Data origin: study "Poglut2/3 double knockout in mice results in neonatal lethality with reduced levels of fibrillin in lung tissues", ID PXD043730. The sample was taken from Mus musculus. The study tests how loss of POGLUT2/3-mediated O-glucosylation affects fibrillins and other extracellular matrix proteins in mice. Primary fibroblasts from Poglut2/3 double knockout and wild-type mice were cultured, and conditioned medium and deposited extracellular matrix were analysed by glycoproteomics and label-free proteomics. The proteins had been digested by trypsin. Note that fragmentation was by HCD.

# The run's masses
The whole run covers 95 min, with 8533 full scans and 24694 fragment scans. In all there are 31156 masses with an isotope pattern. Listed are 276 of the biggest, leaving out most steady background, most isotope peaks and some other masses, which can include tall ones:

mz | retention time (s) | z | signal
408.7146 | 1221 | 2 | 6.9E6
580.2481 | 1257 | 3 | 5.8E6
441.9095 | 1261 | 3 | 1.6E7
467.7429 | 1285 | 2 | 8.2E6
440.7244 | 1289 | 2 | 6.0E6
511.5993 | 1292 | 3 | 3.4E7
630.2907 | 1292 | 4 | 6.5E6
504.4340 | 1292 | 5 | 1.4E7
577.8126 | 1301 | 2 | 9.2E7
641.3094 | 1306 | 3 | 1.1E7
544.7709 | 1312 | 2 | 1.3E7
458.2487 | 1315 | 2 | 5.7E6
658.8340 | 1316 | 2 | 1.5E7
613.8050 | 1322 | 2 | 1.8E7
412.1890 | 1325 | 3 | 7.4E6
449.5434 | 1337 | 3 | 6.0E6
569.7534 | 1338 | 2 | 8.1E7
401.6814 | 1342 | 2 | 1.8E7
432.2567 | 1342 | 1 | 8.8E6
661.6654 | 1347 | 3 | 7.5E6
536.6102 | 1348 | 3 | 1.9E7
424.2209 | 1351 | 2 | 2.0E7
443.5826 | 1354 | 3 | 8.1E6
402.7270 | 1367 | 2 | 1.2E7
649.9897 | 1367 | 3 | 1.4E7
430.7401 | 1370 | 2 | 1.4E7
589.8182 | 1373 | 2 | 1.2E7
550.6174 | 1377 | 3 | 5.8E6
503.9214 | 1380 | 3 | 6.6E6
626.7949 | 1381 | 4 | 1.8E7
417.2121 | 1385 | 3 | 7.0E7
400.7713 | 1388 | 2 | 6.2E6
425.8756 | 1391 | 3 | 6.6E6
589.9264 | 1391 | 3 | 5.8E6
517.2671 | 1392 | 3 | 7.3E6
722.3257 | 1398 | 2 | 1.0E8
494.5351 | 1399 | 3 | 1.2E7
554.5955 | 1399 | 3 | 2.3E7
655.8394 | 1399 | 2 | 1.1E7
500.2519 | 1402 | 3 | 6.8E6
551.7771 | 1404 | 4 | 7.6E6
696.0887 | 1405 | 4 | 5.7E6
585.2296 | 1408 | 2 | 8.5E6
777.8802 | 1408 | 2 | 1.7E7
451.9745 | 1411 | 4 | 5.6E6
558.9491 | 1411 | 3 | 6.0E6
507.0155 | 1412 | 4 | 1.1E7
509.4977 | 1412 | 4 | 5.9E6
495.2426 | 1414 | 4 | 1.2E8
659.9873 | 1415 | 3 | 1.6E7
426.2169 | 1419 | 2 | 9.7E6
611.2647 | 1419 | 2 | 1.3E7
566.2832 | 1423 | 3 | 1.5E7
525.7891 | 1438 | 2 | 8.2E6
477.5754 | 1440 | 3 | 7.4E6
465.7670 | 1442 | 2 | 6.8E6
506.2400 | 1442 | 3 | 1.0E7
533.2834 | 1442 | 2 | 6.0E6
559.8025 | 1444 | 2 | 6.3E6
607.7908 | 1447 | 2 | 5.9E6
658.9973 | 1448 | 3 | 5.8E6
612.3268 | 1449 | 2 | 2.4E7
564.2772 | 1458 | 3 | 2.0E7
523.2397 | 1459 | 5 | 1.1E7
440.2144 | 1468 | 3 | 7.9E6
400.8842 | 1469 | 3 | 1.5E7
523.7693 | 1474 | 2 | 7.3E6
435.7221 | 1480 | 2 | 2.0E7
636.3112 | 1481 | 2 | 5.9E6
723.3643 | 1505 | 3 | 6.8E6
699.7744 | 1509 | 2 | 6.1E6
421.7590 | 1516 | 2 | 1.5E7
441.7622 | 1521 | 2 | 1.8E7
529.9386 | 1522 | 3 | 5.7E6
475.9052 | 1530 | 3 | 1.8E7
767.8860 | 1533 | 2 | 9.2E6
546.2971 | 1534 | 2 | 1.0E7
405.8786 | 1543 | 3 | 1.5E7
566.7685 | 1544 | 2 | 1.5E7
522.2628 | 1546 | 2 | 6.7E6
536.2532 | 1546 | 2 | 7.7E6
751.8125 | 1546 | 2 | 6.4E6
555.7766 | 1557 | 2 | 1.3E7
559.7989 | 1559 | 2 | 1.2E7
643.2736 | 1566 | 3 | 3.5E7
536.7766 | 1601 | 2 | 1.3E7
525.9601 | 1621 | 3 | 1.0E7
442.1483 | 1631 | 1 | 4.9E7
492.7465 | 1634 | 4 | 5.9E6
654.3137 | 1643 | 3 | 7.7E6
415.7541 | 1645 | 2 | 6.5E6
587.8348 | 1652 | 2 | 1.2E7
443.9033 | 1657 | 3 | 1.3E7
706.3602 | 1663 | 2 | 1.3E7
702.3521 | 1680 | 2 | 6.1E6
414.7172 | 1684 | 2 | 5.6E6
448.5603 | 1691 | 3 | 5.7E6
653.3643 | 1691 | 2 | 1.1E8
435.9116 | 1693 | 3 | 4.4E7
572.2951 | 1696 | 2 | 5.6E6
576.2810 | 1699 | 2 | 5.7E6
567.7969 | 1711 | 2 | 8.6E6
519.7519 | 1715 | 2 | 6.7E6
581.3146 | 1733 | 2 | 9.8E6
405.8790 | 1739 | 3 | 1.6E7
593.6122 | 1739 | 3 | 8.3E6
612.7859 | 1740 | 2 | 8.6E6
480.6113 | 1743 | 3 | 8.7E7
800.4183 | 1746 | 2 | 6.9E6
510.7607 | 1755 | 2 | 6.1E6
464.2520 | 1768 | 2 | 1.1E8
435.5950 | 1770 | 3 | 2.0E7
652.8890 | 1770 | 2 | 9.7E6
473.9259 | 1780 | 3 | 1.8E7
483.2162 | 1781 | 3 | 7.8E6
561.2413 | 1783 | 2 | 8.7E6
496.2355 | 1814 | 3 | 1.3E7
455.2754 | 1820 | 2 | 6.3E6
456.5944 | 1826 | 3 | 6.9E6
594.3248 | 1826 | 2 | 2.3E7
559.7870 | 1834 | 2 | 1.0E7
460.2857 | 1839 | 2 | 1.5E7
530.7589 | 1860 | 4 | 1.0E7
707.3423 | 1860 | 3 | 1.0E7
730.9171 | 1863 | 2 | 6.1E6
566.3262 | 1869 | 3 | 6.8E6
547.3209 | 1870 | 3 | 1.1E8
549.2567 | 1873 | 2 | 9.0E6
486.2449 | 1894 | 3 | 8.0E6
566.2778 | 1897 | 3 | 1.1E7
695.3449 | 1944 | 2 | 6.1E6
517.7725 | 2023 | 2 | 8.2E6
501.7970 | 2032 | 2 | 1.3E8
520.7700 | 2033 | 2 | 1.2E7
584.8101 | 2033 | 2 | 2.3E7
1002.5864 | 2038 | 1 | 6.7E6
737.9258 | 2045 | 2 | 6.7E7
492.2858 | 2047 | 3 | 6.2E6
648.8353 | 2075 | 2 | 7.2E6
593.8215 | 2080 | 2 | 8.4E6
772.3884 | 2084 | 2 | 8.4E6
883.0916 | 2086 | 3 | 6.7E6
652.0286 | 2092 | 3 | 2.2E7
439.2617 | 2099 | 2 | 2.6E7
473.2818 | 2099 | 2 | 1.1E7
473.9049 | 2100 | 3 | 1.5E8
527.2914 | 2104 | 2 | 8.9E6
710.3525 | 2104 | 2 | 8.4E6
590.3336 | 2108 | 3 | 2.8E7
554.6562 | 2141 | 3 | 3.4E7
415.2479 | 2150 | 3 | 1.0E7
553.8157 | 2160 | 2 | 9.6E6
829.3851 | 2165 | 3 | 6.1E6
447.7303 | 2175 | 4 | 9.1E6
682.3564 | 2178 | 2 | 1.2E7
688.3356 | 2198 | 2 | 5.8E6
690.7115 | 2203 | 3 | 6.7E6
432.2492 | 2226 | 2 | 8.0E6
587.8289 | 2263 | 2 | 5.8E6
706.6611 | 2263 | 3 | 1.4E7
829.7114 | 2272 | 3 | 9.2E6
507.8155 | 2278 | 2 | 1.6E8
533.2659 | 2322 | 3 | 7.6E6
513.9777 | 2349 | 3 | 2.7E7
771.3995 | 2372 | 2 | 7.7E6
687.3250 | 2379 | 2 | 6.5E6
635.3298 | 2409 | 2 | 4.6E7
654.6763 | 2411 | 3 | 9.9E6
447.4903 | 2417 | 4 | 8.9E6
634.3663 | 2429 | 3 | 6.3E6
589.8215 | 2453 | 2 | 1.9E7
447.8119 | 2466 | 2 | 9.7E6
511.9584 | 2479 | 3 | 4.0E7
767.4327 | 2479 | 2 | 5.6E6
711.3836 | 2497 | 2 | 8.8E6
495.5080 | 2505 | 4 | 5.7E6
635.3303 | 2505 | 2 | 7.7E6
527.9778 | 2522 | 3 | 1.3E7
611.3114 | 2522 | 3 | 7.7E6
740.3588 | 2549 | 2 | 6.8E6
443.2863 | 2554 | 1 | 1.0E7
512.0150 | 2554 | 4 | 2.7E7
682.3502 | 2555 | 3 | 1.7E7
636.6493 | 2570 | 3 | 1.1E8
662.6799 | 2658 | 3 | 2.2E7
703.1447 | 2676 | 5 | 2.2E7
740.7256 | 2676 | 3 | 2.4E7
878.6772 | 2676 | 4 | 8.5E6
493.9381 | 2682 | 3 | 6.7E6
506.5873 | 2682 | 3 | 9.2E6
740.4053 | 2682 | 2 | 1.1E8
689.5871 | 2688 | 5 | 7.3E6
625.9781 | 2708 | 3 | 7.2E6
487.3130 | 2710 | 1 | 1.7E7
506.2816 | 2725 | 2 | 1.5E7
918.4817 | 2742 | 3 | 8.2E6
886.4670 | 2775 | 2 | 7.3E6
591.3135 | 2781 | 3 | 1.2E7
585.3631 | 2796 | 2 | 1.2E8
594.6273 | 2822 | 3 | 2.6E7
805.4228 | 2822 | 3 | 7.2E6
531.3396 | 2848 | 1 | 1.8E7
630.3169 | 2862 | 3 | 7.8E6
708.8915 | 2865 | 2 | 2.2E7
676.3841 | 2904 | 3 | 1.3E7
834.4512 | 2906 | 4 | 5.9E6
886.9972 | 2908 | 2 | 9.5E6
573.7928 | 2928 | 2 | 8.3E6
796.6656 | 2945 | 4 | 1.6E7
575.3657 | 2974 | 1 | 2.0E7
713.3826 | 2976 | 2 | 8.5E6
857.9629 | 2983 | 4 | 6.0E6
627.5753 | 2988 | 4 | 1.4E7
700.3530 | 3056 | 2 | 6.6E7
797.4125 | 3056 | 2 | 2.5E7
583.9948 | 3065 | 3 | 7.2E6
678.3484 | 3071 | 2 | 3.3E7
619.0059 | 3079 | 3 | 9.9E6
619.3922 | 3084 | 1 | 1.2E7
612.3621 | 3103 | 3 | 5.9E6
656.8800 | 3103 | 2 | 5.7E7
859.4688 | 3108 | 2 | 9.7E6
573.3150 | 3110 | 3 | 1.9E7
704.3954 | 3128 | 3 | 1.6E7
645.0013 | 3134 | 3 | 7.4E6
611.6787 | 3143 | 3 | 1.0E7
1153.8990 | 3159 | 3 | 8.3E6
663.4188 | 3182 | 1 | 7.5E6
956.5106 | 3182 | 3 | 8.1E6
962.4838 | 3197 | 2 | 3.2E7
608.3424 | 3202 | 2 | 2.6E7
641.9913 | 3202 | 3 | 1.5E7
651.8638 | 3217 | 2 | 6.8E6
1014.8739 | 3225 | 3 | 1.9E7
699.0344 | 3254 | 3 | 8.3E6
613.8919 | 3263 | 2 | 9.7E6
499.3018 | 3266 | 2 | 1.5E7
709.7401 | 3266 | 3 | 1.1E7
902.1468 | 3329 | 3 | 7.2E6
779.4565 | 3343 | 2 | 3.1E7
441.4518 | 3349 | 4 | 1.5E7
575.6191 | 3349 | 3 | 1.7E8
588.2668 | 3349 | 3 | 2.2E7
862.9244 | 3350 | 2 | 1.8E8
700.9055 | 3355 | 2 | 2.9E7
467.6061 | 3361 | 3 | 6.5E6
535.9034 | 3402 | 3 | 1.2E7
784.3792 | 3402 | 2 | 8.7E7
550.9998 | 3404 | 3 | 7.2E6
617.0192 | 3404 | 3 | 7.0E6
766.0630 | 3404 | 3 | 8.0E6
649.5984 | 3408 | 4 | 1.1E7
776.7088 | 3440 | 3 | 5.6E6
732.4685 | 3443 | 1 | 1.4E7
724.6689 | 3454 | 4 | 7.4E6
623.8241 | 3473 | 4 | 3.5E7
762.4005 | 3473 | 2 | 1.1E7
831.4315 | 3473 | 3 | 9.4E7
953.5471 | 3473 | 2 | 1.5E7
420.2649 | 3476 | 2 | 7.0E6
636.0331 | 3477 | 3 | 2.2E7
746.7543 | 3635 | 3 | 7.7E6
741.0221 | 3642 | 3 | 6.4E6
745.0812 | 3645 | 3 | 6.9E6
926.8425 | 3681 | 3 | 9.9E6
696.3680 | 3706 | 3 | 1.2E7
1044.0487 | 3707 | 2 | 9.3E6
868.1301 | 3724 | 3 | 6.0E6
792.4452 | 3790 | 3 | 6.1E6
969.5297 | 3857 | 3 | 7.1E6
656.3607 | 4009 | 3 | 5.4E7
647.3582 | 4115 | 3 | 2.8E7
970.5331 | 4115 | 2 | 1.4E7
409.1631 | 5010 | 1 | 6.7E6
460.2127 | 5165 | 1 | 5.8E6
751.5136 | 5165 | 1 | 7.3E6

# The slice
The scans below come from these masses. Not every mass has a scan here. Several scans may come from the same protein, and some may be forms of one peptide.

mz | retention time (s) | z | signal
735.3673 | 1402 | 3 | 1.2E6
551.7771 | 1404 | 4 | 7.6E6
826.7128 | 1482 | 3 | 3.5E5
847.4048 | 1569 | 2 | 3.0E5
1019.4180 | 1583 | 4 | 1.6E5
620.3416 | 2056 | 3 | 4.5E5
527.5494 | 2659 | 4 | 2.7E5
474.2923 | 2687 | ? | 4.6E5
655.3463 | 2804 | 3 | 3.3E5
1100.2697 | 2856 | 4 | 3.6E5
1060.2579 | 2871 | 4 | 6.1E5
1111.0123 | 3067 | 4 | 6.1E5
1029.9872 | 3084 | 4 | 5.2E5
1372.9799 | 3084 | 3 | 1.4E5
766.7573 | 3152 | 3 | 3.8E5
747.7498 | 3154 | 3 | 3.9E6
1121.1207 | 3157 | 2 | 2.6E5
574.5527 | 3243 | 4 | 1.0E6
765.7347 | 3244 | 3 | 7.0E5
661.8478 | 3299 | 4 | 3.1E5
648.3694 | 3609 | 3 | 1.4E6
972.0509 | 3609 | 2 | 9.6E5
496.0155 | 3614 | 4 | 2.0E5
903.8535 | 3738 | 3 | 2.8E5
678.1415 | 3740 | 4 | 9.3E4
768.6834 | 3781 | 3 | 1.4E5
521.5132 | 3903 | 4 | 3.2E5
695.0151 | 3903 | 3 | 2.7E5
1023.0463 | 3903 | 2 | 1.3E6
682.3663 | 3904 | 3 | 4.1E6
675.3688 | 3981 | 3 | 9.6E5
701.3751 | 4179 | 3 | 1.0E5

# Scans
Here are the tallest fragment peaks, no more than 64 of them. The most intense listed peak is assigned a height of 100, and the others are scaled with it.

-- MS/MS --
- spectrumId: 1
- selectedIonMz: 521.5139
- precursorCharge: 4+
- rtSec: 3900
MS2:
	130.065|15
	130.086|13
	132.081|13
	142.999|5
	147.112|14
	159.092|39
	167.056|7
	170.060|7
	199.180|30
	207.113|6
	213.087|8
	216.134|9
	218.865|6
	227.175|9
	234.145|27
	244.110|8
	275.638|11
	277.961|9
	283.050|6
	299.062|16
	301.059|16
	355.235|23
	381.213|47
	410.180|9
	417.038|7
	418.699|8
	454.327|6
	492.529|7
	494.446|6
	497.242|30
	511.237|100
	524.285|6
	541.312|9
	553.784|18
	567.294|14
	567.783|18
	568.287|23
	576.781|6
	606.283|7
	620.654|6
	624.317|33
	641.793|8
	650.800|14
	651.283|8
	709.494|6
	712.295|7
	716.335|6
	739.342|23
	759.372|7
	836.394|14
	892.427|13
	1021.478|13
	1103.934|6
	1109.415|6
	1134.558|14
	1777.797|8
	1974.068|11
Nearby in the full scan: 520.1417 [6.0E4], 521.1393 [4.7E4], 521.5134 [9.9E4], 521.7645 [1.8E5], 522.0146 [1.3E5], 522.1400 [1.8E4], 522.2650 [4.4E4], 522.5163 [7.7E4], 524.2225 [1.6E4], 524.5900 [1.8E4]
Rank 1: LIQWLEAEIIPDGWFSK and a calcium ion in place of two protons (+37.947 Da), position not fixed by the fragments (0.90)
Source protein: Follistatin-related protein 1 (Fstl1, Q62356)
Explained peaks: 147.11 y1; 234.15 y2; 381.21 y3; 567.29 y4; 624.32 y5; 739.34 y6; 836.39 y7; 418.70 y7 2+; 650.80 y11 2+; 227.18 b2; 355.24 b3; 541.31 b4; 1021.48 b8; 1134.56 b9; 130.09 y1-NH3; 216.13 y2-H2O; 275.64 y4-NH3 2+; 410.18 y7-NH3 2+; 606.28 y10-H2O 2+; 641.79 y11-H2O 2+; 524.29 b4-NH3; 199.18 a2; 213.09 int. PD; 244.11 int. GW; 159.09 imm W

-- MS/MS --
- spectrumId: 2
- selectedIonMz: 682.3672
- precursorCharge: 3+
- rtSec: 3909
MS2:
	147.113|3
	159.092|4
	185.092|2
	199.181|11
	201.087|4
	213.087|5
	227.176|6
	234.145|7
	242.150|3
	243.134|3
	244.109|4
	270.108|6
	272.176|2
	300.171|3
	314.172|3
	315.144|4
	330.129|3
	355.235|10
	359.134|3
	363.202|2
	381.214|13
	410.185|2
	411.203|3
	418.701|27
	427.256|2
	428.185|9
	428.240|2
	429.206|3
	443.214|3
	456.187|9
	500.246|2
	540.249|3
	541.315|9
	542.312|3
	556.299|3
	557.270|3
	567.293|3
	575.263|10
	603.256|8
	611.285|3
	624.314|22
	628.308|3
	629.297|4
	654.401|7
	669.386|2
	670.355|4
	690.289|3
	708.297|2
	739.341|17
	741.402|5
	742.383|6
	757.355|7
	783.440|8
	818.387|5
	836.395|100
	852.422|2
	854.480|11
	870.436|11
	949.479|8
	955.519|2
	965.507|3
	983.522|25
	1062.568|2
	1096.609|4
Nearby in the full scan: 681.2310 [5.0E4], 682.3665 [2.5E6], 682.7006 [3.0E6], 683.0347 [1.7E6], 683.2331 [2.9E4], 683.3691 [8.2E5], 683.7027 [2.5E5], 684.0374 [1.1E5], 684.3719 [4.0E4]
Compared with scan 1, the neutral mass is about 37.95 Da lighter. Shared peaks include that scan's y1, y2, y3, y4, y5, y6, y7 and y7 2+. Moved by the same mass: scan 1's b8 to 983.52, b9 to 1096.61.
Rank 1: LIQWLEAEIIPDGWFSK (0.99)
Source protein: Follistatin-related protein 1 (Fstl1, Q62356)
Explained peaks: 147.11 y1; 234.15 y2; 381.21 y3; 567.29 y4; 624.31 y5; 739.34 y6; 836.40 y7; 418.70 y7 2+; 949.48 y8; 1062.57 y9; 227.18 b2; 355.24 b3; 541.32 b4; 654.40 b5; 783.44 b6; 854.48 b7; 983.52 b8; 1096.61 b9; 363.20 y3-H2O; 818.39 y7-H2O; 410.19 y7-NH3 2+; 965.51 b8-H2O; 199.18 a2; 185.09 int. PD-CO; 201.09 int. EA; 213.09 int. PD; 242.15 int. IQ; 243.13 int. LE; 244.11 int. GW; 270.11 int. PDG; 272.18 int. WL-CO; 300.17 int. WL; 314.17 int. LEA; 315.14 int. QW; 330.13 int. EAE; 359.13 int. DGW; 427.26 int. AEII; 443.21 int. LEAE; 456.19 int. PDGW; 557.27 int. QWLE; 603.26 int. PDGWF; 690.29 int. PDGWFS; 159.09 imm W

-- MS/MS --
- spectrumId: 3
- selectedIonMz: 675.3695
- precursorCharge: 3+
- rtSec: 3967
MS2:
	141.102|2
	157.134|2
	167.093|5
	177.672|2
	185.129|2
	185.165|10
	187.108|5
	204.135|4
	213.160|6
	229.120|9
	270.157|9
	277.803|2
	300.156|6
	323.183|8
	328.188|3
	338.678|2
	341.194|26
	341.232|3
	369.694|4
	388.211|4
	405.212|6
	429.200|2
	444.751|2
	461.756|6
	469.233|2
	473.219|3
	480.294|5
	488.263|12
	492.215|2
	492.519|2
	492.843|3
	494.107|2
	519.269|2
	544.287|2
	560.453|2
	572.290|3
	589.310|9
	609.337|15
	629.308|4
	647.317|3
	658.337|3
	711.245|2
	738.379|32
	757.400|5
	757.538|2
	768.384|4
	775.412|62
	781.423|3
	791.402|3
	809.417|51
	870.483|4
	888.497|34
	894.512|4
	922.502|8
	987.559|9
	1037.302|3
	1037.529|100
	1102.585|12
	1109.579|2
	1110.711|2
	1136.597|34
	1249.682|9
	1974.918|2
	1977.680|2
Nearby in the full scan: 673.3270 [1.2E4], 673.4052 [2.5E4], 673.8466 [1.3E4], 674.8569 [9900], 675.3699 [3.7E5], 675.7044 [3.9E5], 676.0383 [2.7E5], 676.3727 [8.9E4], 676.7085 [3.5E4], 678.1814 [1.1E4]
Rank 1: unidentified

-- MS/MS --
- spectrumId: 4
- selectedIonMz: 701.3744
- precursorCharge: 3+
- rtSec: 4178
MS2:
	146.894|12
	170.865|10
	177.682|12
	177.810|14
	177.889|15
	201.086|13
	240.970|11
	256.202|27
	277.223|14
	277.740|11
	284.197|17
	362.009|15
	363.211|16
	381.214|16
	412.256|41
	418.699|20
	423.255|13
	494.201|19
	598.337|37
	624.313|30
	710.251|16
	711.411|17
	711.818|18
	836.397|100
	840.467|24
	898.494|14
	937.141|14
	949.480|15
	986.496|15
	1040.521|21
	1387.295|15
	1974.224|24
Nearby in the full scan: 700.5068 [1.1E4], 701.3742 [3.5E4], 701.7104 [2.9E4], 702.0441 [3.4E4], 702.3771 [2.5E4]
Compared with scan 2, the neutral mass is about 57.02 Da heavier. Shared peaks include that scan's y3, y5, y7, y7 2+ and y8. Moved by the same mass: scan 2's b2 to 284.20, b3 to 412.26, b4 to 598.34, b5 to 711.41, b6 to 840.47.
Rank 1: (cam)-LIQWLEAEIIPDGWFSK (0.75)
Source protein: Follistatin-related protein 1 (Fstl1, Q62356), if the peptide is right
Explained peaks: 381.21 y3; 624.31 y5; 836.40 y7; 418.70 y7 2+; 949.48 y8; 284.20 b2; 412.26 b3; 598.34 b4; 711.41 b5; 840.47 b6; 256.20 a2; 201.09 int. EA

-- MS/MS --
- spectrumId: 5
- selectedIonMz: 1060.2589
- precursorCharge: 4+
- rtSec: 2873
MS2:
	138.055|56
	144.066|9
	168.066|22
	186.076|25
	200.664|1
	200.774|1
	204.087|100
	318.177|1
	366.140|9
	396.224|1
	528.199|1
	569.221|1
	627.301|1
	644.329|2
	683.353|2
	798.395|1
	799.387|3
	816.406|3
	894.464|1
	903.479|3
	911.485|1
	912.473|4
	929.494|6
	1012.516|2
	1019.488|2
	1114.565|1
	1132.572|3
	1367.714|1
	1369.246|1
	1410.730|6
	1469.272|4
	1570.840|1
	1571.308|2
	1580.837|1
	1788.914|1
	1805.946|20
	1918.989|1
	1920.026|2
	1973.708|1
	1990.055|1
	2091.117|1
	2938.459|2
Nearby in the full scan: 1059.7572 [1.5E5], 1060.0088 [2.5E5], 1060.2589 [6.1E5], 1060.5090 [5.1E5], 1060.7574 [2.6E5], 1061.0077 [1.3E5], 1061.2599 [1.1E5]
Rank 1: ISDTN(HexNAc5Hex3)ITAIPQGLPTSLTEVHLDGNK with an M+2 precursor (0.90)
Source protein: Decorin (Dcn, P28654)
Explained peaks: 318.18 y3; 683.35 y6; 1012.52 y9; 1410.73 y13; 1580.84 y15; 1805.95 y17; 903.48 y17 2+; 1990.06 y19; 2091.12 y20; 644.33 b6; 816.41 b8; 929.49 b9; 1788.91 y17-NH3; 894.46 y17-H2O 2+; 627.30 b6-NH3; 798.40 b8-H2O; 799.39 b8-NH3; 911.49 b9-H2O; 912.47 b9-NH3; 138.06 HexNAc fragment oxonium; 144.07 HexNAc fragment oxonium; 168.07 HexNAc-2H2O oxonium; 186.08 HexNAc-H2O oxonium; 204.09 HexNAc oxonium; 366.14 HexHexNAc oxonium; 528.20 Hex2HexNAc oxonium; 1367.71 Y0 2+; 1469.27 Y1 2+; 396.22 int. IPQG

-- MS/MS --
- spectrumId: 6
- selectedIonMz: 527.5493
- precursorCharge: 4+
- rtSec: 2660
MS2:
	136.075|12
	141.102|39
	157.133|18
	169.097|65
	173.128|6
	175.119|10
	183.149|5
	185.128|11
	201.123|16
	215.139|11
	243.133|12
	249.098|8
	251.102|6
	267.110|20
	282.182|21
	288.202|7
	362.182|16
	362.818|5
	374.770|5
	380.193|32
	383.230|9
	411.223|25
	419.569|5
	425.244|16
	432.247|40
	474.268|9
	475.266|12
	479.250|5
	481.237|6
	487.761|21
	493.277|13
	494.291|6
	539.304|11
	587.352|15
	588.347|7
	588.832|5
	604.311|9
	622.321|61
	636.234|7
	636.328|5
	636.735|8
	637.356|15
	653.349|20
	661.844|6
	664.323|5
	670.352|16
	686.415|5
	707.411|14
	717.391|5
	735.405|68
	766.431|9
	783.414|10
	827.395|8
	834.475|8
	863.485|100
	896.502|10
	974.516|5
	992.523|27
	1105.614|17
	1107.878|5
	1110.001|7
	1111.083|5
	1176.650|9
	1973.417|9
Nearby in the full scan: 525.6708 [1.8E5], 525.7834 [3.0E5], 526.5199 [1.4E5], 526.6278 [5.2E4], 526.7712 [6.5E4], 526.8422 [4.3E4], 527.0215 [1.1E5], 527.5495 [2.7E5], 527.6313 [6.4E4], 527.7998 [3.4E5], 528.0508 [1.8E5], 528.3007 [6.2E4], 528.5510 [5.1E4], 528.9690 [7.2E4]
Rank 1: EHILELVPAIEPLNNHIR (0.99)
Source protein: Fibrillin-2 (Fbn2, Q61555)
Explained peaks: 175.12 y1; 288.20 y2; 539.30 y4; 653.35 y5; 766.43 y6; 863.49 y7; 432.25 y7 2+; 992.52 y8; 1105.61 y9; 1176.65 y10; 588.83 y10 2+; 637.36 y11 2+; 267.11 b2; 380.19 b3; 493.28 b4; 622.32 b5; 735.41 b6; 834.48 b7; 636.33 y5-NH3; 974.52 y8-H2O; 487.76 y8-H2O 2+; 249.10 b2-H2O; 362.18 b3-H2O; 475.27 b4-H2O; 604.31 b5-H2O; 717.39 b6-H2O; 707.41 a6; 141.10 int. PA-CO; 157.13 int. AI-CO; 169.10 int. PA; 185.13 int. AI; 215.14 int. LE-CO; 243.13 int. LE; 282.18 int. PAI; 411.22 int. PAIE

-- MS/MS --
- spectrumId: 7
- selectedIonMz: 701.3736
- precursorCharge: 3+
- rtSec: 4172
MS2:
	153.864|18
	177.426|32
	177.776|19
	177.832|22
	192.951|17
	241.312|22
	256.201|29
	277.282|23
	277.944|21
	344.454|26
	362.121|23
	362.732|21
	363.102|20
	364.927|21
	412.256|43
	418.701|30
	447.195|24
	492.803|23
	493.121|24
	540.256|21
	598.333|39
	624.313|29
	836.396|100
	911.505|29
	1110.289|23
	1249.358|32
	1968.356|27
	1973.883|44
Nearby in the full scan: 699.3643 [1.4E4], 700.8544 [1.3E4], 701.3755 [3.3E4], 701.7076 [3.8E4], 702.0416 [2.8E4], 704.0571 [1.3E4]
Rank 1: (cam)-LIQWLEAEIIPDGWFSK (0.40)
Source protein: Follistatin-related protein 1 (Fstl1, Q62356), if the peptide is right
Explained peaks: 624.31 y5; 836.40 y7; 418.70 y7 2+; 412.26 b3; 598.33 b4; 911.51 b7; 256.20 a2

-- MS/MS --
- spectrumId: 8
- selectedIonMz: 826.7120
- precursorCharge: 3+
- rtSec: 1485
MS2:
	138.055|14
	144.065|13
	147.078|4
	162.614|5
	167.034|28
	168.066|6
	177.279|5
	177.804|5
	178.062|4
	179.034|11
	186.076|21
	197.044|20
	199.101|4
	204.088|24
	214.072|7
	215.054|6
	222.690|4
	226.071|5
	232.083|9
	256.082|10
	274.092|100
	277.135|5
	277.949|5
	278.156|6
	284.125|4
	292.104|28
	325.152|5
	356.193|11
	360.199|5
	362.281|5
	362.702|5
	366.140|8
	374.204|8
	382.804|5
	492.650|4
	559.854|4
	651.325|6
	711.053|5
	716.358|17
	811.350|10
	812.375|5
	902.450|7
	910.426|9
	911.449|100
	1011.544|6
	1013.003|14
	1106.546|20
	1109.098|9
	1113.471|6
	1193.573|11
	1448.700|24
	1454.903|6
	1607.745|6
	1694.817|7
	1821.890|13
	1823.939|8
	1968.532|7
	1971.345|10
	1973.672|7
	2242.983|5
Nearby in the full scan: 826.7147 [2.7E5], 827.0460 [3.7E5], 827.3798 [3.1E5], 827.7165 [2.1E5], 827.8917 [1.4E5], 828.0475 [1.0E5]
Rank 1: KSASPSASPVVC(cam)YQANR, carrying O-linked sugar of composition HexNAc1Hex1NeuAc1 (+656.228 Da) at an undetermined site (0.90)
Source protein: Follistatin-related protein 1 (Fstl1, Q62356)
Explained peaks: 360.20 y3; 651.33 y5; 811.35 y6; 910.43 y7; 1106.55 y9; 1193.57 y10; 1448.70 y13; 374.20 b4; 716.36 b8; 1011.54 b11; 356.19 b4-H2O; 138.06 HexNAc fragment oxonium; 144.07 HexNAc fragment oxonium; 168.07 HexNAc-2H2O oxonium; 186.08 HexNAc-H2O oxonium; 204.09 HexNAc oxonium; 274.09 NeuAc-H2O oxonium; 292.10 NeuAc oxonium; 366.14 HexHexNAc oxonium; 911.45 Y0 2+; 1013.00 Y1 2+; 1821.89 Y0

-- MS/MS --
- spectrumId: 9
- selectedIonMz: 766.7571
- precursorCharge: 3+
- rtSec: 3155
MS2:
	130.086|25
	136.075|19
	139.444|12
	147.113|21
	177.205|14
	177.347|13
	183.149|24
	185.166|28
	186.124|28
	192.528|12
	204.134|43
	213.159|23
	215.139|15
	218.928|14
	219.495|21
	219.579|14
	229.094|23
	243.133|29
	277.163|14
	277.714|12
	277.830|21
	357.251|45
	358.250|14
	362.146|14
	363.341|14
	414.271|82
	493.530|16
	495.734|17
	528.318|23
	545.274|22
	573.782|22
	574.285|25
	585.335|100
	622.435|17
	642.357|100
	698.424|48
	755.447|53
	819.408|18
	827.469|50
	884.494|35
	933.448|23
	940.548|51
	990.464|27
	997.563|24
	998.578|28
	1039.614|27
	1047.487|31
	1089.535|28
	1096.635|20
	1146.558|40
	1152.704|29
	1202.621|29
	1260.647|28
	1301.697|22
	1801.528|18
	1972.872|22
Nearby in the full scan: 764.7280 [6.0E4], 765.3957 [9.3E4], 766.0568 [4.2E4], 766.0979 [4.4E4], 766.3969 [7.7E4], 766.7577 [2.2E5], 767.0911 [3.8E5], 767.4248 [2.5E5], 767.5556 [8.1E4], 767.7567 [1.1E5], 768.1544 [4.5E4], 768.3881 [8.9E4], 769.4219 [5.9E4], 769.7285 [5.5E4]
Rank 1: K(cam)SDFNGLNNVLVIELGGNPLK (0.35); or (cam)-KSDFNGLNNVLVIELGGNPLK (0.35)
Source protein: Decorin (Dcn, P28654), if the peptide is right
Explained peaks for the leading candidate: 147.11 y1; 357.25 y3; 528.32 y5; 585.34 y6; 698.42 y7; 827.47 y8; 940.55 y9; 1039.61 y10; 1152.70 y11; 819.41 b7; 933.45 b8; 1047.49 b9; 1146.56 b10; 573.78 b10 2+; 130.09 y1-NH3; 229.09 int. GGN; 574.29 b10 2+ iso1

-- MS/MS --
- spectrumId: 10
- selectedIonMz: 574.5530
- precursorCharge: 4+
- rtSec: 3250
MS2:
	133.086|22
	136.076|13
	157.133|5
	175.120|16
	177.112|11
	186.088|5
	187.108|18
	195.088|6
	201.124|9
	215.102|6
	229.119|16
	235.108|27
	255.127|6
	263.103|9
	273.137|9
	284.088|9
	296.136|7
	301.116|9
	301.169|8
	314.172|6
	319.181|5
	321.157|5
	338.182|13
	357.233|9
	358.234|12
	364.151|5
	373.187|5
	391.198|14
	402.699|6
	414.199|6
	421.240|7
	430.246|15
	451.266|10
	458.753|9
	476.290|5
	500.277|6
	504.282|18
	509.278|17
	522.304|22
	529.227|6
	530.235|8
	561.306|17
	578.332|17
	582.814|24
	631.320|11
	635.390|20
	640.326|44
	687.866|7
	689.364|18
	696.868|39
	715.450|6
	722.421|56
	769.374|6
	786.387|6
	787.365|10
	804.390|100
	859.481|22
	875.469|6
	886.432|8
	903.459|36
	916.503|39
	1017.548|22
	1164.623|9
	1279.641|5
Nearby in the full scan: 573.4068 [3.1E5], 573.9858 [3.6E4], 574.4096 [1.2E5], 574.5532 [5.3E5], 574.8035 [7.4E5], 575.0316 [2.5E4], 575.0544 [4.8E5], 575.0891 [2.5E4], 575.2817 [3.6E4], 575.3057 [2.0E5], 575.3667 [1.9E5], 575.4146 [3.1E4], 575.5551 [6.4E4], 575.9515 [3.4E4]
Rank 1: KFDLGQDVIDFTGHSLALYR (0.99)
Source protein: Rab GDP dissociation inhibitor beta (Gdi2, Q61598)
Explained peaks: 175.12 y1; 338.18 y2; 451.27 y3; 522.30 y4; 635.39 y5; 722.42 y6; 859.48 y7; 430.25 y7 2+; 916.50 y8; 458.75 y8 2+; 1017.55 y9; 509.28 y9 2+; 1164.62 y10; 582.81 y10 2+; 1279.64 y11; 640.33 y11 2+; 696.87 y12 2+; 391.20 b3; 504.28 b4; 561.31 b5; 689.36 b6; 804.39 b7; 402.70 b7 2+; 903.46 b8; 321.16 y2-NH3; 421.24 y7-H2O 2+; 500.28 y9-H2O 2+; 687.87 y12-H2O 2+; 373.19 b3-H2O; 786.39 b7-H2O; 787.37 b7-NH3; 886.43 b8-NH3; 476.29 a4; 875.47 a8; 186.09 int. GQ; 187.11 int. DV-CO; 195.09 int. GH; 201.12 int. SL; 215.10 int. DV; 229.12 int. DL; 235.11 int. FD-CO; 263.10 int. FD; 296.14 int. TGH; 301.12 int. GQD; 364.15 int. DFT; 414.20 int. DLGQ; 136.08 imm Y

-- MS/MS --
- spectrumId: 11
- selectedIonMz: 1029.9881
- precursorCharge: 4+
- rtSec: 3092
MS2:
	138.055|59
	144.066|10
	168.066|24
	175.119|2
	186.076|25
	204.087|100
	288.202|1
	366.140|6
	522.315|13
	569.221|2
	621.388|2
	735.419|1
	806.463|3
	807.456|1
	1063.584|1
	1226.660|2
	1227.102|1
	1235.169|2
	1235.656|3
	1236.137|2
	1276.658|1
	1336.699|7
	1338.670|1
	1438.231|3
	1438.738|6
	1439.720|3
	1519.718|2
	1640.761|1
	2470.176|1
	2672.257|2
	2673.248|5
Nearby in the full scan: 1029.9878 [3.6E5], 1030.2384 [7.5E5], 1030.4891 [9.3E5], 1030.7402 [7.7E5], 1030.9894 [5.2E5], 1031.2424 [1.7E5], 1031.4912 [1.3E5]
Rank 1: LGLSFNSITVMENGSLANVPHLR, glycosylated (about 1648 Da of glycan, composition uncertain) (0.90)
Source protein: Decorin (Dcn, P28654)
Explained peaks: 175.12 y1; 288.20 y2; 522.32 y4; 621.39 y5; 735.42 y6; 806.46 y7; 138.06 HexNAc fragment oxonium; 144.07 HexNAc fragment oxonium; 168.07 HexNAc-2H2O oxonium; 186.08 HexNAc-H2O oxonium; 204.09 HexNAc oxonium; 366.14 HexHexNAc oxonium; 1336.70 Y1 2+; 1438.23 Y2 2+; 1438.74 Y2 2+ iso1

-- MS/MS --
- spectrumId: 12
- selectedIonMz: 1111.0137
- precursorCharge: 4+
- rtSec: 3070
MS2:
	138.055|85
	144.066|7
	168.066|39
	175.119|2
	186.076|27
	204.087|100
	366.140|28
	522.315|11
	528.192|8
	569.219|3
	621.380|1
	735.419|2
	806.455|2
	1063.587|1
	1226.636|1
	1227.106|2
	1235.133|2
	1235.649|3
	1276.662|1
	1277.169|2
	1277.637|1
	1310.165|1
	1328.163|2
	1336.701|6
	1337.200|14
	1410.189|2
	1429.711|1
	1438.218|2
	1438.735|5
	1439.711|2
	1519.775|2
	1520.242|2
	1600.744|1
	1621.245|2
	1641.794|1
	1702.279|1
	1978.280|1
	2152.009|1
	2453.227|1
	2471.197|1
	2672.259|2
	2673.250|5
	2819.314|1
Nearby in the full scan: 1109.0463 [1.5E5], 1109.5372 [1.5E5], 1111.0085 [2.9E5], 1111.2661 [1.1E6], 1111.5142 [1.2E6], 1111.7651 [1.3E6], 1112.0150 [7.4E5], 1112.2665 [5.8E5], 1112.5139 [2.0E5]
Rank 1: LGLSFNSITVMENGSLANVPHLR with an N-glycan of about 1972 Da, composition not settled (0.90)
Source protein: Decorin (Dcn, P28654)
Explained peaks: 175.12 y1; 522.32 y4; 621.38 y5; 735.42 y6; 806.46 y7; 1063.59 y10; 1519.78 y14-NH3; 138.06 HexNAc fragment oxonium; 144.07 HexNAc fragment oxonium; 168.07 HexNAc-2H2O oxonium; 186.08 HexNAc-H2O oxonium; 204.09 HexNAc oxonium; 366.14 HexHexNAc oxonium; 528.19 Hex2HexNAc oxonium; 1235.13 Y0 2+; 1336.70 Y1 2+; 1438.22 Y2 2+; 1337.20 Y1 2+ iso1

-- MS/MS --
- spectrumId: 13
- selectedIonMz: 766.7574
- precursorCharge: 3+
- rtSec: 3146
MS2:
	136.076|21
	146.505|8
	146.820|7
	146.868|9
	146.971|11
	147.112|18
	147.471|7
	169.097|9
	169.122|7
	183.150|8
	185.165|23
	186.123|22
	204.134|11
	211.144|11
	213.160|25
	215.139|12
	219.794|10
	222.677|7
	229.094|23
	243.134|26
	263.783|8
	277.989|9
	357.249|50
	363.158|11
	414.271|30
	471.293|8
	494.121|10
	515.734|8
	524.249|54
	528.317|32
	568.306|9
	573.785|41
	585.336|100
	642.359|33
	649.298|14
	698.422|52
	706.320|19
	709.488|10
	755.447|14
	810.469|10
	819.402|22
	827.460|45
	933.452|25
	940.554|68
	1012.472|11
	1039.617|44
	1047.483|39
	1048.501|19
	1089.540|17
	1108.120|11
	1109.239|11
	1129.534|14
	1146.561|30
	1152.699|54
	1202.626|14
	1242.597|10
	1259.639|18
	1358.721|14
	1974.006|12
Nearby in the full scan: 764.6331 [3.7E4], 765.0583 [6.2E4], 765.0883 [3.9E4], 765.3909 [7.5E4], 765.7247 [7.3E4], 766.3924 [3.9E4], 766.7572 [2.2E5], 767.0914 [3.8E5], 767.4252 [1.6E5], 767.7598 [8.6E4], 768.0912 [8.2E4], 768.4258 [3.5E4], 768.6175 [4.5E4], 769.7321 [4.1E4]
Rank 1: K(cam)SDFNGLNNVLVIELGGNPLK (0.65); or (cam)-KSDFNGLNNVLVIELGGNPLK (0.25)
Source protein: Decorin (Dcn, P28654)
Explained peaks for the leading candidate: 147.11 y1; 357.25 y3; 471.29 y4; 528.32 y5; 585.34 y6; 698.42 y7; 827.46 y8; 940.55 y9; 1039.62 y10; 1152.70 y11; 649.30 b5; 706.32 b6; 819.40 b7; 933.45 b8; 1047.48 b9; 524.25 b9 2+; 1146.56 b10; 573.79 b10 2+; 1259.64 b11; 1358.72 b12; 568.31 y6-NH3; 515.73 b9-NH3 2+; 1129.53 b10-NH3; 1242.60 b11-NH3; 183.15 int. PL-CO; 185.17 int. VL-CO; 211.14 int. PL; 213.16 int. VL; 215.14 int. IE-CO; 229.09 int. NN; 243.13 int. IE

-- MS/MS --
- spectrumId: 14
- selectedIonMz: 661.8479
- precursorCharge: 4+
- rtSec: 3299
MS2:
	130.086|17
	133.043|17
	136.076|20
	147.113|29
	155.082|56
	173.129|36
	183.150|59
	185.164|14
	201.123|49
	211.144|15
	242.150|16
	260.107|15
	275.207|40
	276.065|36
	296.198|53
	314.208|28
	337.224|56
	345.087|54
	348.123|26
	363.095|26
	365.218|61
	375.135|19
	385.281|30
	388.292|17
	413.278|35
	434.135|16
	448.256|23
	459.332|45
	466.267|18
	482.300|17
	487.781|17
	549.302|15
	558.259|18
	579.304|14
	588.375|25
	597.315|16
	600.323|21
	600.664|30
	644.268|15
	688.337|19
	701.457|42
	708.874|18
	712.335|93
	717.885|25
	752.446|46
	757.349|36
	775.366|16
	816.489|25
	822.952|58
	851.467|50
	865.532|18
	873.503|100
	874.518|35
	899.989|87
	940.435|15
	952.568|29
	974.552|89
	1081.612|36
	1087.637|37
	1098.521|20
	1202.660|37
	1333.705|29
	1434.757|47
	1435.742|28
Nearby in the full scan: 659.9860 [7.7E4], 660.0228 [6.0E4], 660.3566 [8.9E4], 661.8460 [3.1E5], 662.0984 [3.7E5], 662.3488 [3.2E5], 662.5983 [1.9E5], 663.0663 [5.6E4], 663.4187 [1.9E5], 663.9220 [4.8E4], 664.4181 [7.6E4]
Rank 1: LSLVC(cam)DSAPGPITMDLTGDLEALKK (0.99)
Source protein: Rho GDP-dissociation inhibitor 2 (Arhgdib, Q61599)
Explained peaks: 147.11 y1; 275.21 y2; 388.29 y3; 459.33 y4; 588.38 y5; 701.46 y6; 816.49 y7; 873.50 y8; 974.55 y9; 487.78 y9 2+; 1087.64 y10; 1202.66 y11; 1333.71 y12; 1434.76 y13; 717.89 y13 2+; 822.95 y15 2+; 851.47 y16 2+; 899.99 y17 2+; 600.32 y17 3+; 201.12 b2; 314.21 b3; 413.28 b4; 688.34 b6; 775.37 b7; 130.09 y1-NH3; 708.87 y13-H2O 2+; 296.20 b3-H2O; 757.35 b7-H2O; 173.13 a2; 385.28 a4; 155.08 int. PG; 183.15 int. PI-CO; 211.14 int. PI; 260.11 int. VC(cam); 276.07 int. C(cam)D; 345.09 int. C(cam)DS-H2O; 348.12 int. TMD; 363.10 int. C(cam)DS; 365.22 int. PGPI; 375.14 int. VC(cam)D; 434.14 int. C(cam)DSA; 466.27 int. PGPIT; 558.26 int. PITMD; 133.04 imm C(cam)
Probable co-eluting peptide: AAVESLGFILFR (2+, m/z 661.88): 242.15 b3; 752.45 y6; 865.53 y7; 952.57 y8; 1081.61 y9

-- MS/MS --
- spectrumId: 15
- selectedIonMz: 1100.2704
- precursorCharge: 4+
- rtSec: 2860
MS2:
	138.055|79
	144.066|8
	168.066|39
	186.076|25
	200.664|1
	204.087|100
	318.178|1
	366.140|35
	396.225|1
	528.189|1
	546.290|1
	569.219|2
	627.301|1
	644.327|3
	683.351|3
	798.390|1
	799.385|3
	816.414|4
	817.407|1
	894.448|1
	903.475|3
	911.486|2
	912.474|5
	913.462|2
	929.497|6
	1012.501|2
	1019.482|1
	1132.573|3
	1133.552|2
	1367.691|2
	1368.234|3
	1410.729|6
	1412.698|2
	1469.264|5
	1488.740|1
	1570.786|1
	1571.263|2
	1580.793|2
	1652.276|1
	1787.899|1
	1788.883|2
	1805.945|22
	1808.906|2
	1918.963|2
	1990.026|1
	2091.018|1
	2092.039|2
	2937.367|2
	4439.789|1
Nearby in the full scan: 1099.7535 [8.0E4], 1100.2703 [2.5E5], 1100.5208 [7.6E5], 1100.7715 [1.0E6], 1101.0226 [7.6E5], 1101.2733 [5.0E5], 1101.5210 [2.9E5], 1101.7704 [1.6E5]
Rank 1: ISDTN(HexNAc5Hex4)ITAIPQGLPTSLTEVHLDGNK (0.90)
Source protein: Decorin (Dcn, P28654)
Explained peaks: 318.18 y3; 546.29 y5; 683.35 y6; 1012.50 y9; 1410.73 y13; 1805.95 y17; 903.48 y17 2+; 644.33 b6; 816.41 b8; 929.50 b9; 627.30 b6-NH3; 799.39 b8-NH3; 911.49 b9-H2O; 912.47 b9-NH3; 138.06 HexNAc fragment oxonium; 144.07 HexNAc fragment oxonium; 168.07 HexNAc-2H2O oxonium; 186.08 HexNAc-H2O oxonium; 204.09 HexNAc oxonium; 366.14 HexHexNAc oxonium; 528.19 Hex2HexNAc oxonium; 1469.26 Y1 2+; 1570.79 Y2 2+; 396.23 int. IPQG

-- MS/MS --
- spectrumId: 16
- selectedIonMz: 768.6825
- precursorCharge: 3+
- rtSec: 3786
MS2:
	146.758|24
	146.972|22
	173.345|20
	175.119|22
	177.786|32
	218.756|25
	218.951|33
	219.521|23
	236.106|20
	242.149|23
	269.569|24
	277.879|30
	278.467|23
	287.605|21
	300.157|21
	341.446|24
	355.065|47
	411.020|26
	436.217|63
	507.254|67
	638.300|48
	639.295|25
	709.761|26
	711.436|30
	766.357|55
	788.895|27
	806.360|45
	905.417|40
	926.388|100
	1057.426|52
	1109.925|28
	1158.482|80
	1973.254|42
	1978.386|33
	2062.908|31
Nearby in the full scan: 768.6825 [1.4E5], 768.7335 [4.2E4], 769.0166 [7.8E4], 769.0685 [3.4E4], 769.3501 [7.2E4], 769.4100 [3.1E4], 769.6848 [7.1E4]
Rank 1: QGLC(cam)FAEVLQTMC(cam)QMASSSR (0.99)
Source protein: Fibrillin-2 (Fbn2, Q61555)
Explained peaks: 175.12 y1; 436.22 y4; 507.25 y5; 638.30 y6; 766.36 y7; 926.39 y8; 1057.43 y9; 1158.48 y10; 806.36 b7; 905.42 b8; 242.15 int. LQ; 300.16 int. AEV

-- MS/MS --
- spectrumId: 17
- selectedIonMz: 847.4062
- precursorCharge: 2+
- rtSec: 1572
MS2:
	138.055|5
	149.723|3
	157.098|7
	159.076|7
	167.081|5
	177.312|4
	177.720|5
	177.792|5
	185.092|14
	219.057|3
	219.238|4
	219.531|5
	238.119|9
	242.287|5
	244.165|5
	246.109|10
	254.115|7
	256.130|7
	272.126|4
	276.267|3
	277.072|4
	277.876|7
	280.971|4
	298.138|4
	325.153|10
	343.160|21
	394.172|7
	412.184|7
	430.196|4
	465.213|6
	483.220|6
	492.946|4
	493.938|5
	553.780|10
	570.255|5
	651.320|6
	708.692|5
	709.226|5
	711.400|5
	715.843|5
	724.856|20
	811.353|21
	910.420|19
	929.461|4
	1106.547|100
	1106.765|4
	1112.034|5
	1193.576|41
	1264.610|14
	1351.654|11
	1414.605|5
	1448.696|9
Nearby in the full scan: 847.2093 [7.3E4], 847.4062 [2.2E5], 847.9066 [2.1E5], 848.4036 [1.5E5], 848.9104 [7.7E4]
Rank 1: SASPSASPVVC(cam)YQANR (0.99)
Source protein: Follistatin-related protein 1 (Fstl1, Q62356)
Explained peaks: 651.32 y5; 811.35 y6; 910.42 y7; 1106.55 y9; 553.78 y9 2+; 1193.58 y10; 1264.61 y11; 1351.65 y12; 1448.70 y13; 724.86 y13 2+; 159.08 b2; 246.11 b3; 343.16 b4; 430.20 b5; 715.84 y13-H2O 2+; 325.15 b4-H2O; 412.18 b5-H2O; 483.22 b6-H2O; 570.26 b7-H2O; 157.10 int. SP-CO; 167.08 int. SP-H2O; 185.09 int. SP; 238.12 int. ASP-H2O; 254.12 int. SPS-H2O; 256.13 int. ASP; 272.13 int. SPS

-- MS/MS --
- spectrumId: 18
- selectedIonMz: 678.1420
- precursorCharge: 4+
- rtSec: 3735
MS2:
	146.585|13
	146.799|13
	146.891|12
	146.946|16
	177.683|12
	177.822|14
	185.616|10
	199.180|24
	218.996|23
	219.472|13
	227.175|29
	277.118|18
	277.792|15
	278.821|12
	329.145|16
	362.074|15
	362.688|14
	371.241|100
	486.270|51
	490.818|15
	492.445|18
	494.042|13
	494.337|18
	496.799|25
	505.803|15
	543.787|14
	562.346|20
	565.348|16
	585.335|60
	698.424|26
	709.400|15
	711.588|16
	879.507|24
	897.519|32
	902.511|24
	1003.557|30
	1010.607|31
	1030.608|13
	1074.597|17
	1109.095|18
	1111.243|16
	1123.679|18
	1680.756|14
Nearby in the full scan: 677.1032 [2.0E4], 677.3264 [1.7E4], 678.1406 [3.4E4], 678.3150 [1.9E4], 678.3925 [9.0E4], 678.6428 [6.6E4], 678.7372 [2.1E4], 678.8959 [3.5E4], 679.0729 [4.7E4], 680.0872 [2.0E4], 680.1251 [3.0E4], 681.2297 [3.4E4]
Rank 1: GLLRPSTATLLLEAQAATGFLVDPVR (0.90)
Source protein: Plectin (Plec, Q9QXS1)
Explained peaks: 371.24 y3; 486.27 y4; 585.34 y5; 698.42 y6; 902.51 y8; 1003.56 y9; 1074.60 y10; 897.52 b9; 1010.61 b10; 505.80 b10 2+; 1123.68 b11; 562.35 b11 2+; 879.51 b9-H2O; 496.80 b10-H2O 2+; 199.18 int. LL-CO; 227.18 int. LL; 329.15 int. EAQ

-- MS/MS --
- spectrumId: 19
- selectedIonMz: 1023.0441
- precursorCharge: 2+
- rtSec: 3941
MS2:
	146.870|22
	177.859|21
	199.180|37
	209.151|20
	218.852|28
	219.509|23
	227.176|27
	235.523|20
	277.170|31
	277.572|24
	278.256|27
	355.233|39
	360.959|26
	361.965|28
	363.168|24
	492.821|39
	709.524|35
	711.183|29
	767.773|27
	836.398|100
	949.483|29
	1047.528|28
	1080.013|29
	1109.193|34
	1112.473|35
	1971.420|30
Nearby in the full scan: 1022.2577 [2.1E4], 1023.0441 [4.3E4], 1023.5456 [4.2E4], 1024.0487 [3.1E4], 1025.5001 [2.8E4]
Same neutral mass as scan 2, at another charge. Recurring here: scan 2's b2, b3, y7 and y8.
Rank 1: LIQWLEAEIIPDGWFSK (0.90)
Source protein: Follistatin-related protein 1 (Fstl1, Q62356)
Explained peaks: 836.40 y7; 949.48 y8; 227.18 b2; 355.23 b3; 199.18 a2

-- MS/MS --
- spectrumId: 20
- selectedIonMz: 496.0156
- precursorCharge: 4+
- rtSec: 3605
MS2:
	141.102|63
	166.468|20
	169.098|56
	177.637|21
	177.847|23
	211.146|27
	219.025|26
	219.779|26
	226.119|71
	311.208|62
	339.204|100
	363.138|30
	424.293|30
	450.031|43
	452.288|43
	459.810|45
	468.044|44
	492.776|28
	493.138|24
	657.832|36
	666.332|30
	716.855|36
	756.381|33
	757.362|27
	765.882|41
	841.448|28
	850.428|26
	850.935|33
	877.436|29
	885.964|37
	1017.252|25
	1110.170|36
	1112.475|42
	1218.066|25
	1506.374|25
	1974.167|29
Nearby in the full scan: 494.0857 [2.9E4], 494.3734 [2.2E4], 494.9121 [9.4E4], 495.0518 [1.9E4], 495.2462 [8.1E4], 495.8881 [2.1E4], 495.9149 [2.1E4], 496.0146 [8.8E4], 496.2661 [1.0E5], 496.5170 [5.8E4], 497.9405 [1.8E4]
Rank 1: LPAGLPTSLLTLYLDNNK, carrying a calcium ion in place of two protons (+37.947 Da) at an undetermined site (0.40)
Source protein: Lumican (Lum, P51885), if the peptide is right
Explained peaks: 666.33 y11 2+; 716.86 y12 2+; 850.43 y15 2+; 885.96 y16 2+; 211.15 b2; 339.20 b4; 452.29 b5; 756.38 y13-H2O 2+; 877.44 y16-NH3 2+; 311.21 a4; 424.29 a5; 226.12 int. PAG; 850.94 y15 2+ iso1

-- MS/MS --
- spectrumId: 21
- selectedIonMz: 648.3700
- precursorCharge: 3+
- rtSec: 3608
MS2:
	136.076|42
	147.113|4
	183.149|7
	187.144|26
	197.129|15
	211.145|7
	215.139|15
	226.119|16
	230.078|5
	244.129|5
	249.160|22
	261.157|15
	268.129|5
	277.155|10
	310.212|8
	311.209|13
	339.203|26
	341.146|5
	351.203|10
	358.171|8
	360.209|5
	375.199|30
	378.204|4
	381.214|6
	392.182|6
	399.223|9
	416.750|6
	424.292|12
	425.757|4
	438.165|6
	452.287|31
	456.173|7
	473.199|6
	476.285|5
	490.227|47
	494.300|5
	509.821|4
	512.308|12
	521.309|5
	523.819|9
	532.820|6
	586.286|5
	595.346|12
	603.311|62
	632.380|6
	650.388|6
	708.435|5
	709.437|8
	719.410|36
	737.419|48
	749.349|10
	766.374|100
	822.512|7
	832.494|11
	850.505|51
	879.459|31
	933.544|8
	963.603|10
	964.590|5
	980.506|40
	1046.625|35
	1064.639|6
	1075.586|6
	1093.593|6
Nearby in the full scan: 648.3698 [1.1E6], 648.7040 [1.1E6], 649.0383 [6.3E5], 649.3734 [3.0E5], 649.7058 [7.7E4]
Rank 1: LPAGLPTSLLTLYLDNNK (0.98)
Source protein: Lumican (Lum, P51885)
Explained peaks: 147.11 y1; 261.16 y2; 375.20 y3; 490.23 y4; 603.31 y5; 766.37 y6; 879.46 y7; 980.51 y8; 1093.59 y9; 211.15 b2; 339.20 b4; 452.29 b5; 650.39 b7; 737.42 b8; 850.51 b9; 1064.64 b11; 244.13 y2-NH3; 358.17 y3-NH3; 473.20 y4-NH3; 586.29 y5-NH3; 749.35 y6-NH3; 1075.59 y9-H2O; 632.38 b7-H2O; 719.41 b8-H2O; 832.49 b9-H2O; 1046.63 b11-H2O; 183.15 a2; 311.21 a4; 424.29 a5; 822.51 a9; 187.14 int. LT-CO; 197.13 int. LT-H2O; 215.14 int. LT; 226.12 int. PAG; 230.08 int. DN; 249.16 int. LY-CO; 277.16 int. LY; 378.20 int. TLY; 392.18 int. YLD; 399.22 int. LPTS; 512.31 int. PTSLL; 136.08 imm Y

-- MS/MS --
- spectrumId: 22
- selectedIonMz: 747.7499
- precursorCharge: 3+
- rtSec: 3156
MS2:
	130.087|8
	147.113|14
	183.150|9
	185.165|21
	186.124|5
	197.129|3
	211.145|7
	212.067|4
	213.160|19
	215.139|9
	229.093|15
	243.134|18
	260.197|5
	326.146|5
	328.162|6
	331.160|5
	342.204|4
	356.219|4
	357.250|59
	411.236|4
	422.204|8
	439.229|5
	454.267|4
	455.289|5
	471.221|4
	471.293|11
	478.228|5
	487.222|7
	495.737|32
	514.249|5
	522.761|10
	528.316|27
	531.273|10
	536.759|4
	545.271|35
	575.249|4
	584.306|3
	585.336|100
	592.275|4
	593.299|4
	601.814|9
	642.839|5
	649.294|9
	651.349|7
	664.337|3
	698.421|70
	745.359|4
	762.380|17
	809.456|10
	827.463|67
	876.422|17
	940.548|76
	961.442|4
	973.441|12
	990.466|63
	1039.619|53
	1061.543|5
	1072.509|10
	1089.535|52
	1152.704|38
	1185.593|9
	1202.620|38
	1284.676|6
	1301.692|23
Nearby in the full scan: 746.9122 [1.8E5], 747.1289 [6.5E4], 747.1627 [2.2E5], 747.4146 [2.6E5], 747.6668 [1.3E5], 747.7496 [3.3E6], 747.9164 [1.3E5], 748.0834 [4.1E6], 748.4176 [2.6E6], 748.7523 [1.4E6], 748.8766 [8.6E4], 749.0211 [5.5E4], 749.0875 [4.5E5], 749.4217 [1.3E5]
Rank 1: KSDFNGLNNVLVIELGGNPLK (0.99)
Source protein: Decorin (Dcn, P28654)
Explained peaks: 147.11 y1; 260.20 y2; 357.25 y3; 471.29 y4; 528.32 y5; 585.34 y6; 698.42 y7; 827.46 y8; 940.55 y9; 1039.62 y10; 1152.70 y11; 331.16 b3; 478.23 b4; 592.28 b5; 649.29 b6; 762.38 b7; 876.42 b8; 990.47 b9; 495.74 b9 2+; 1089.54 b10; 545.27 b10 2+; 1202.62 b11; 601.81 b11 2+; 1301.69 b12; 651.35 b12 2+; 130.09 y1-NH3; 454.27 y4-NH3; 809.46 y8-H2O; 575.25 b5-NH3; 745.36 b7-NH3; 973.44 b9-NH3; 487.22 b9-NH3 2+; 1072.51 b10-NH3; 536.76 b10-NH3 2+; 1185.59 b11-NH3; 593.30 b11-NH3 2+; 642.84 b12-NH3 2+; 1061.54 a10; 183.15 int. PL-CO; 185.17 int. VL-CO; 211.15 int. PL; 213.16 int. VL; 215.14 int. IE-CO; 229.09 int. NN; 243.13 int. IE; 326.15 int. GGNP; 328.16 int. NNV; 342.20 int. VIE; 356.22 int. IEL; 455.29 int. LVIE

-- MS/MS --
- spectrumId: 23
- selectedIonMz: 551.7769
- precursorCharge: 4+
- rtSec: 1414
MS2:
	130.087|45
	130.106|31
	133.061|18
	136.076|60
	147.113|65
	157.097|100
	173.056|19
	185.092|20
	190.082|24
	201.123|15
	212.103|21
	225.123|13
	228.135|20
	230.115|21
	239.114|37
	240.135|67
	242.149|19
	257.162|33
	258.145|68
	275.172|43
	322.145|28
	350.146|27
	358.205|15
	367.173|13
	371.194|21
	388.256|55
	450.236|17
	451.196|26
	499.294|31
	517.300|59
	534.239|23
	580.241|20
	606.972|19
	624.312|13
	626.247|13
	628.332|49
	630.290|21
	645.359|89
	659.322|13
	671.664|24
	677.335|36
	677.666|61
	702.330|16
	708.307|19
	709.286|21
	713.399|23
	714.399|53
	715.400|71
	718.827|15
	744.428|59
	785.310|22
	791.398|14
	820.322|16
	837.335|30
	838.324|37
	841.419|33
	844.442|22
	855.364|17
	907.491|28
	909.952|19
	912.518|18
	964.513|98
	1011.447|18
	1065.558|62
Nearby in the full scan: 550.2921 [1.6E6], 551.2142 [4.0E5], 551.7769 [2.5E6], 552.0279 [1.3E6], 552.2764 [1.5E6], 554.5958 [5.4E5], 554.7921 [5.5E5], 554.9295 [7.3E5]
Rank 1: GVQTHTEEEKTGYVQELQK (0.99)
Source protein: Follistatin-related protein 1 (Fstl1, Q62356)
Explained peaks: 147.11 y1; 275.17 y2; 388.26 y3; 517.30 y4; 645.36 y5; 744.43 y6; 907.49 y7; 964.51 y8; 1065.56 y9; 841.42 y14 2+; 909.95 y15 2+; 606.97 y15 3+; 157.10 b2; 624.31 b6; 1011.45 b9; 130.09 y1-NH3; 258.15 y2-NH3; 499.29 y4-H2O; 628.33 y5-NH3; 257.16 a3; 212.10 int. QT-H2O; 228.14 int. VQ; 230.12 int. QT; 239.11 int. TH; 242.15 int. LQ; 367.17 int. QTH; 371.19 int. QEL; 450.24 int. KTGY; 136.08 imm Y

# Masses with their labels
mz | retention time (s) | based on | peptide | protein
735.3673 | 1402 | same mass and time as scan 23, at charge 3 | GVQTHTEEEKTGYVQELQK | Fstl1
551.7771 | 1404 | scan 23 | GVQTHTEEEKTGYVQELQK | Fstl1
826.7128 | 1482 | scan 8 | KSASPSASPVVC(cam)YQANR with O-linked sugar of composition HexNAc1Hex1NeuAc1 (+656.228 Da); the site is not settled | Fstl1
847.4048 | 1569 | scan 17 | SASPSASPVVC(cam)YQANR | Fstl1
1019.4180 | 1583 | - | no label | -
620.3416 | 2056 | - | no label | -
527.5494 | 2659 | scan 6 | EHILELVPAIEPLNNHIR | Fbn2
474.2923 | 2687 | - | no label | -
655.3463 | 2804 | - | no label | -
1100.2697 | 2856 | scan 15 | ISDTN(HexNAc5Hex4)ITAIPQGLPTSLTEVHLDGNK | Dcn
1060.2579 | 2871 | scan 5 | ISDTN(HexNAc5Hex3)ITAIPQGLPTSLTEVHLDGNK with an M+2 precursor | Dcn
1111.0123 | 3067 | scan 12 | LGLSFNSITVMENGSLANVPHLR, glycosylated (about 1972 Da of glycan, composition uncertain) | Dcn
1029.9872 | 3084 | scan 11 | LGLSFNSITVMENGSLANVPHLR plus an N-glycan near 1648 Da; its composition is open | Dcn
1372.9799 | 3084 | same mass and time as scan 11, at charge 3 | LGLSFNSITVMENGSLANVPHLR carrying about 1648 Da of N-glycan of unsettled composition | Dcn
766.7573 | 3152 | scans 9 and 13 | K(cam)SDFNGLNNVLVIELGGNPLK (site uncertain) | Dcn
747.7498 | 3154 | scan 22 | KSDFNGLNNVLVIELGGNPLK | Dcn
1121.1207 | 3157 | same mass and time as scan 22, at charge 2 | KSDFNGLNNVLVIELGGNPLK | Dcn
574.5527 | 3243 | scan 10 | KFDLGQDVIDFTGHSLALYR | Gdi2
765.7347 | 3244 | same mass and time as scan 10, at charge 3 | KFDLGQDVIDFTGHSLALYR | Gdi2
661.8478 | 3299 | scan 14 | LSLVC(cam)DSAPGPITMDLTGDLEALKK | Arhgdib
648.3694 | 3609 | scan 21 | LPAGLPTSLLTLYLDNNK | Lum
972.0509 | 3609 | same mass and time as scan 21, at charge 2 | LPAGLPTSLLTLYLDNNK | Lum
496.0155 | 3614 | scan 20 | LPAGLPTSLLTLYLDNNK with a calcium ion in place of two protons (+37.947 Da); the site is not settled (only a guess) | Lum, if the peptide is right
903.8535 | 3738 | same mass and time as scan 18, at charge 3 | GLLRPSTATLLLEAQAATGFLVDPVR | Plec
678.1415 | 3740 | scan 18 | GLLRPSTATLLLEAQAATGFLVDPVR | Plec
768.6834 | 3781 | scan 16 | QGLC(cam)FAEVLQTMC(cam)QMASSSR | Fbn2
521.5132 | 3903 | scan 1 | LIQWLEAEIIPDGWFSK with a calcium ion in place of two protons (+37.947 Da); the site is not settled | Fstl1
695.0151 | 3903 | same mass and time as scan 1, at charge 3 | LIQWLEAEIIPDGWFSK with a calcium ion in place of two protons (+37.947 Da); the site is not settled | Fstl1
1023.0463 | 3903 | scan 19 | LIQWLEAEIIPDGWFSK | Fstl1
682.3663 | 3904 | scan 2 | LIQWLEAEIIPDGWFSK | Fstl1
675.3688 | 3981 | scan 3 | no label | -
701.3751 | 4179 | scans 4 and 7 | (cam)-LIQWLEAEIIPDGWFSK (uncertain) | Fstl1, if the peptide is right

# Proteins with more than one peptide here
- Scans 1, 2, 8, 17, 19 and 23: 4 peptides of Follistatin-related protein 1 (Fstl1, Q62356). These scans cover residues 100-116, 123-139 and 272-290 of its 306 residues. Scans 4 and 7 may belong here too.
- Scans 5, 11, 12, 13, 15 and 22: 3 peptides of Decorin (Dcn, P28654). These scans cover residues 162-182, 202-227 and 245-267 of its 354 residues. Scan 9 may belong here too.
- Scans 6 and 16: 2 peptides of Fibrillin-2 (Fbn2, Q61555). These scans cover residues 2376-2395 and 2811-2828 of its 2907 residues.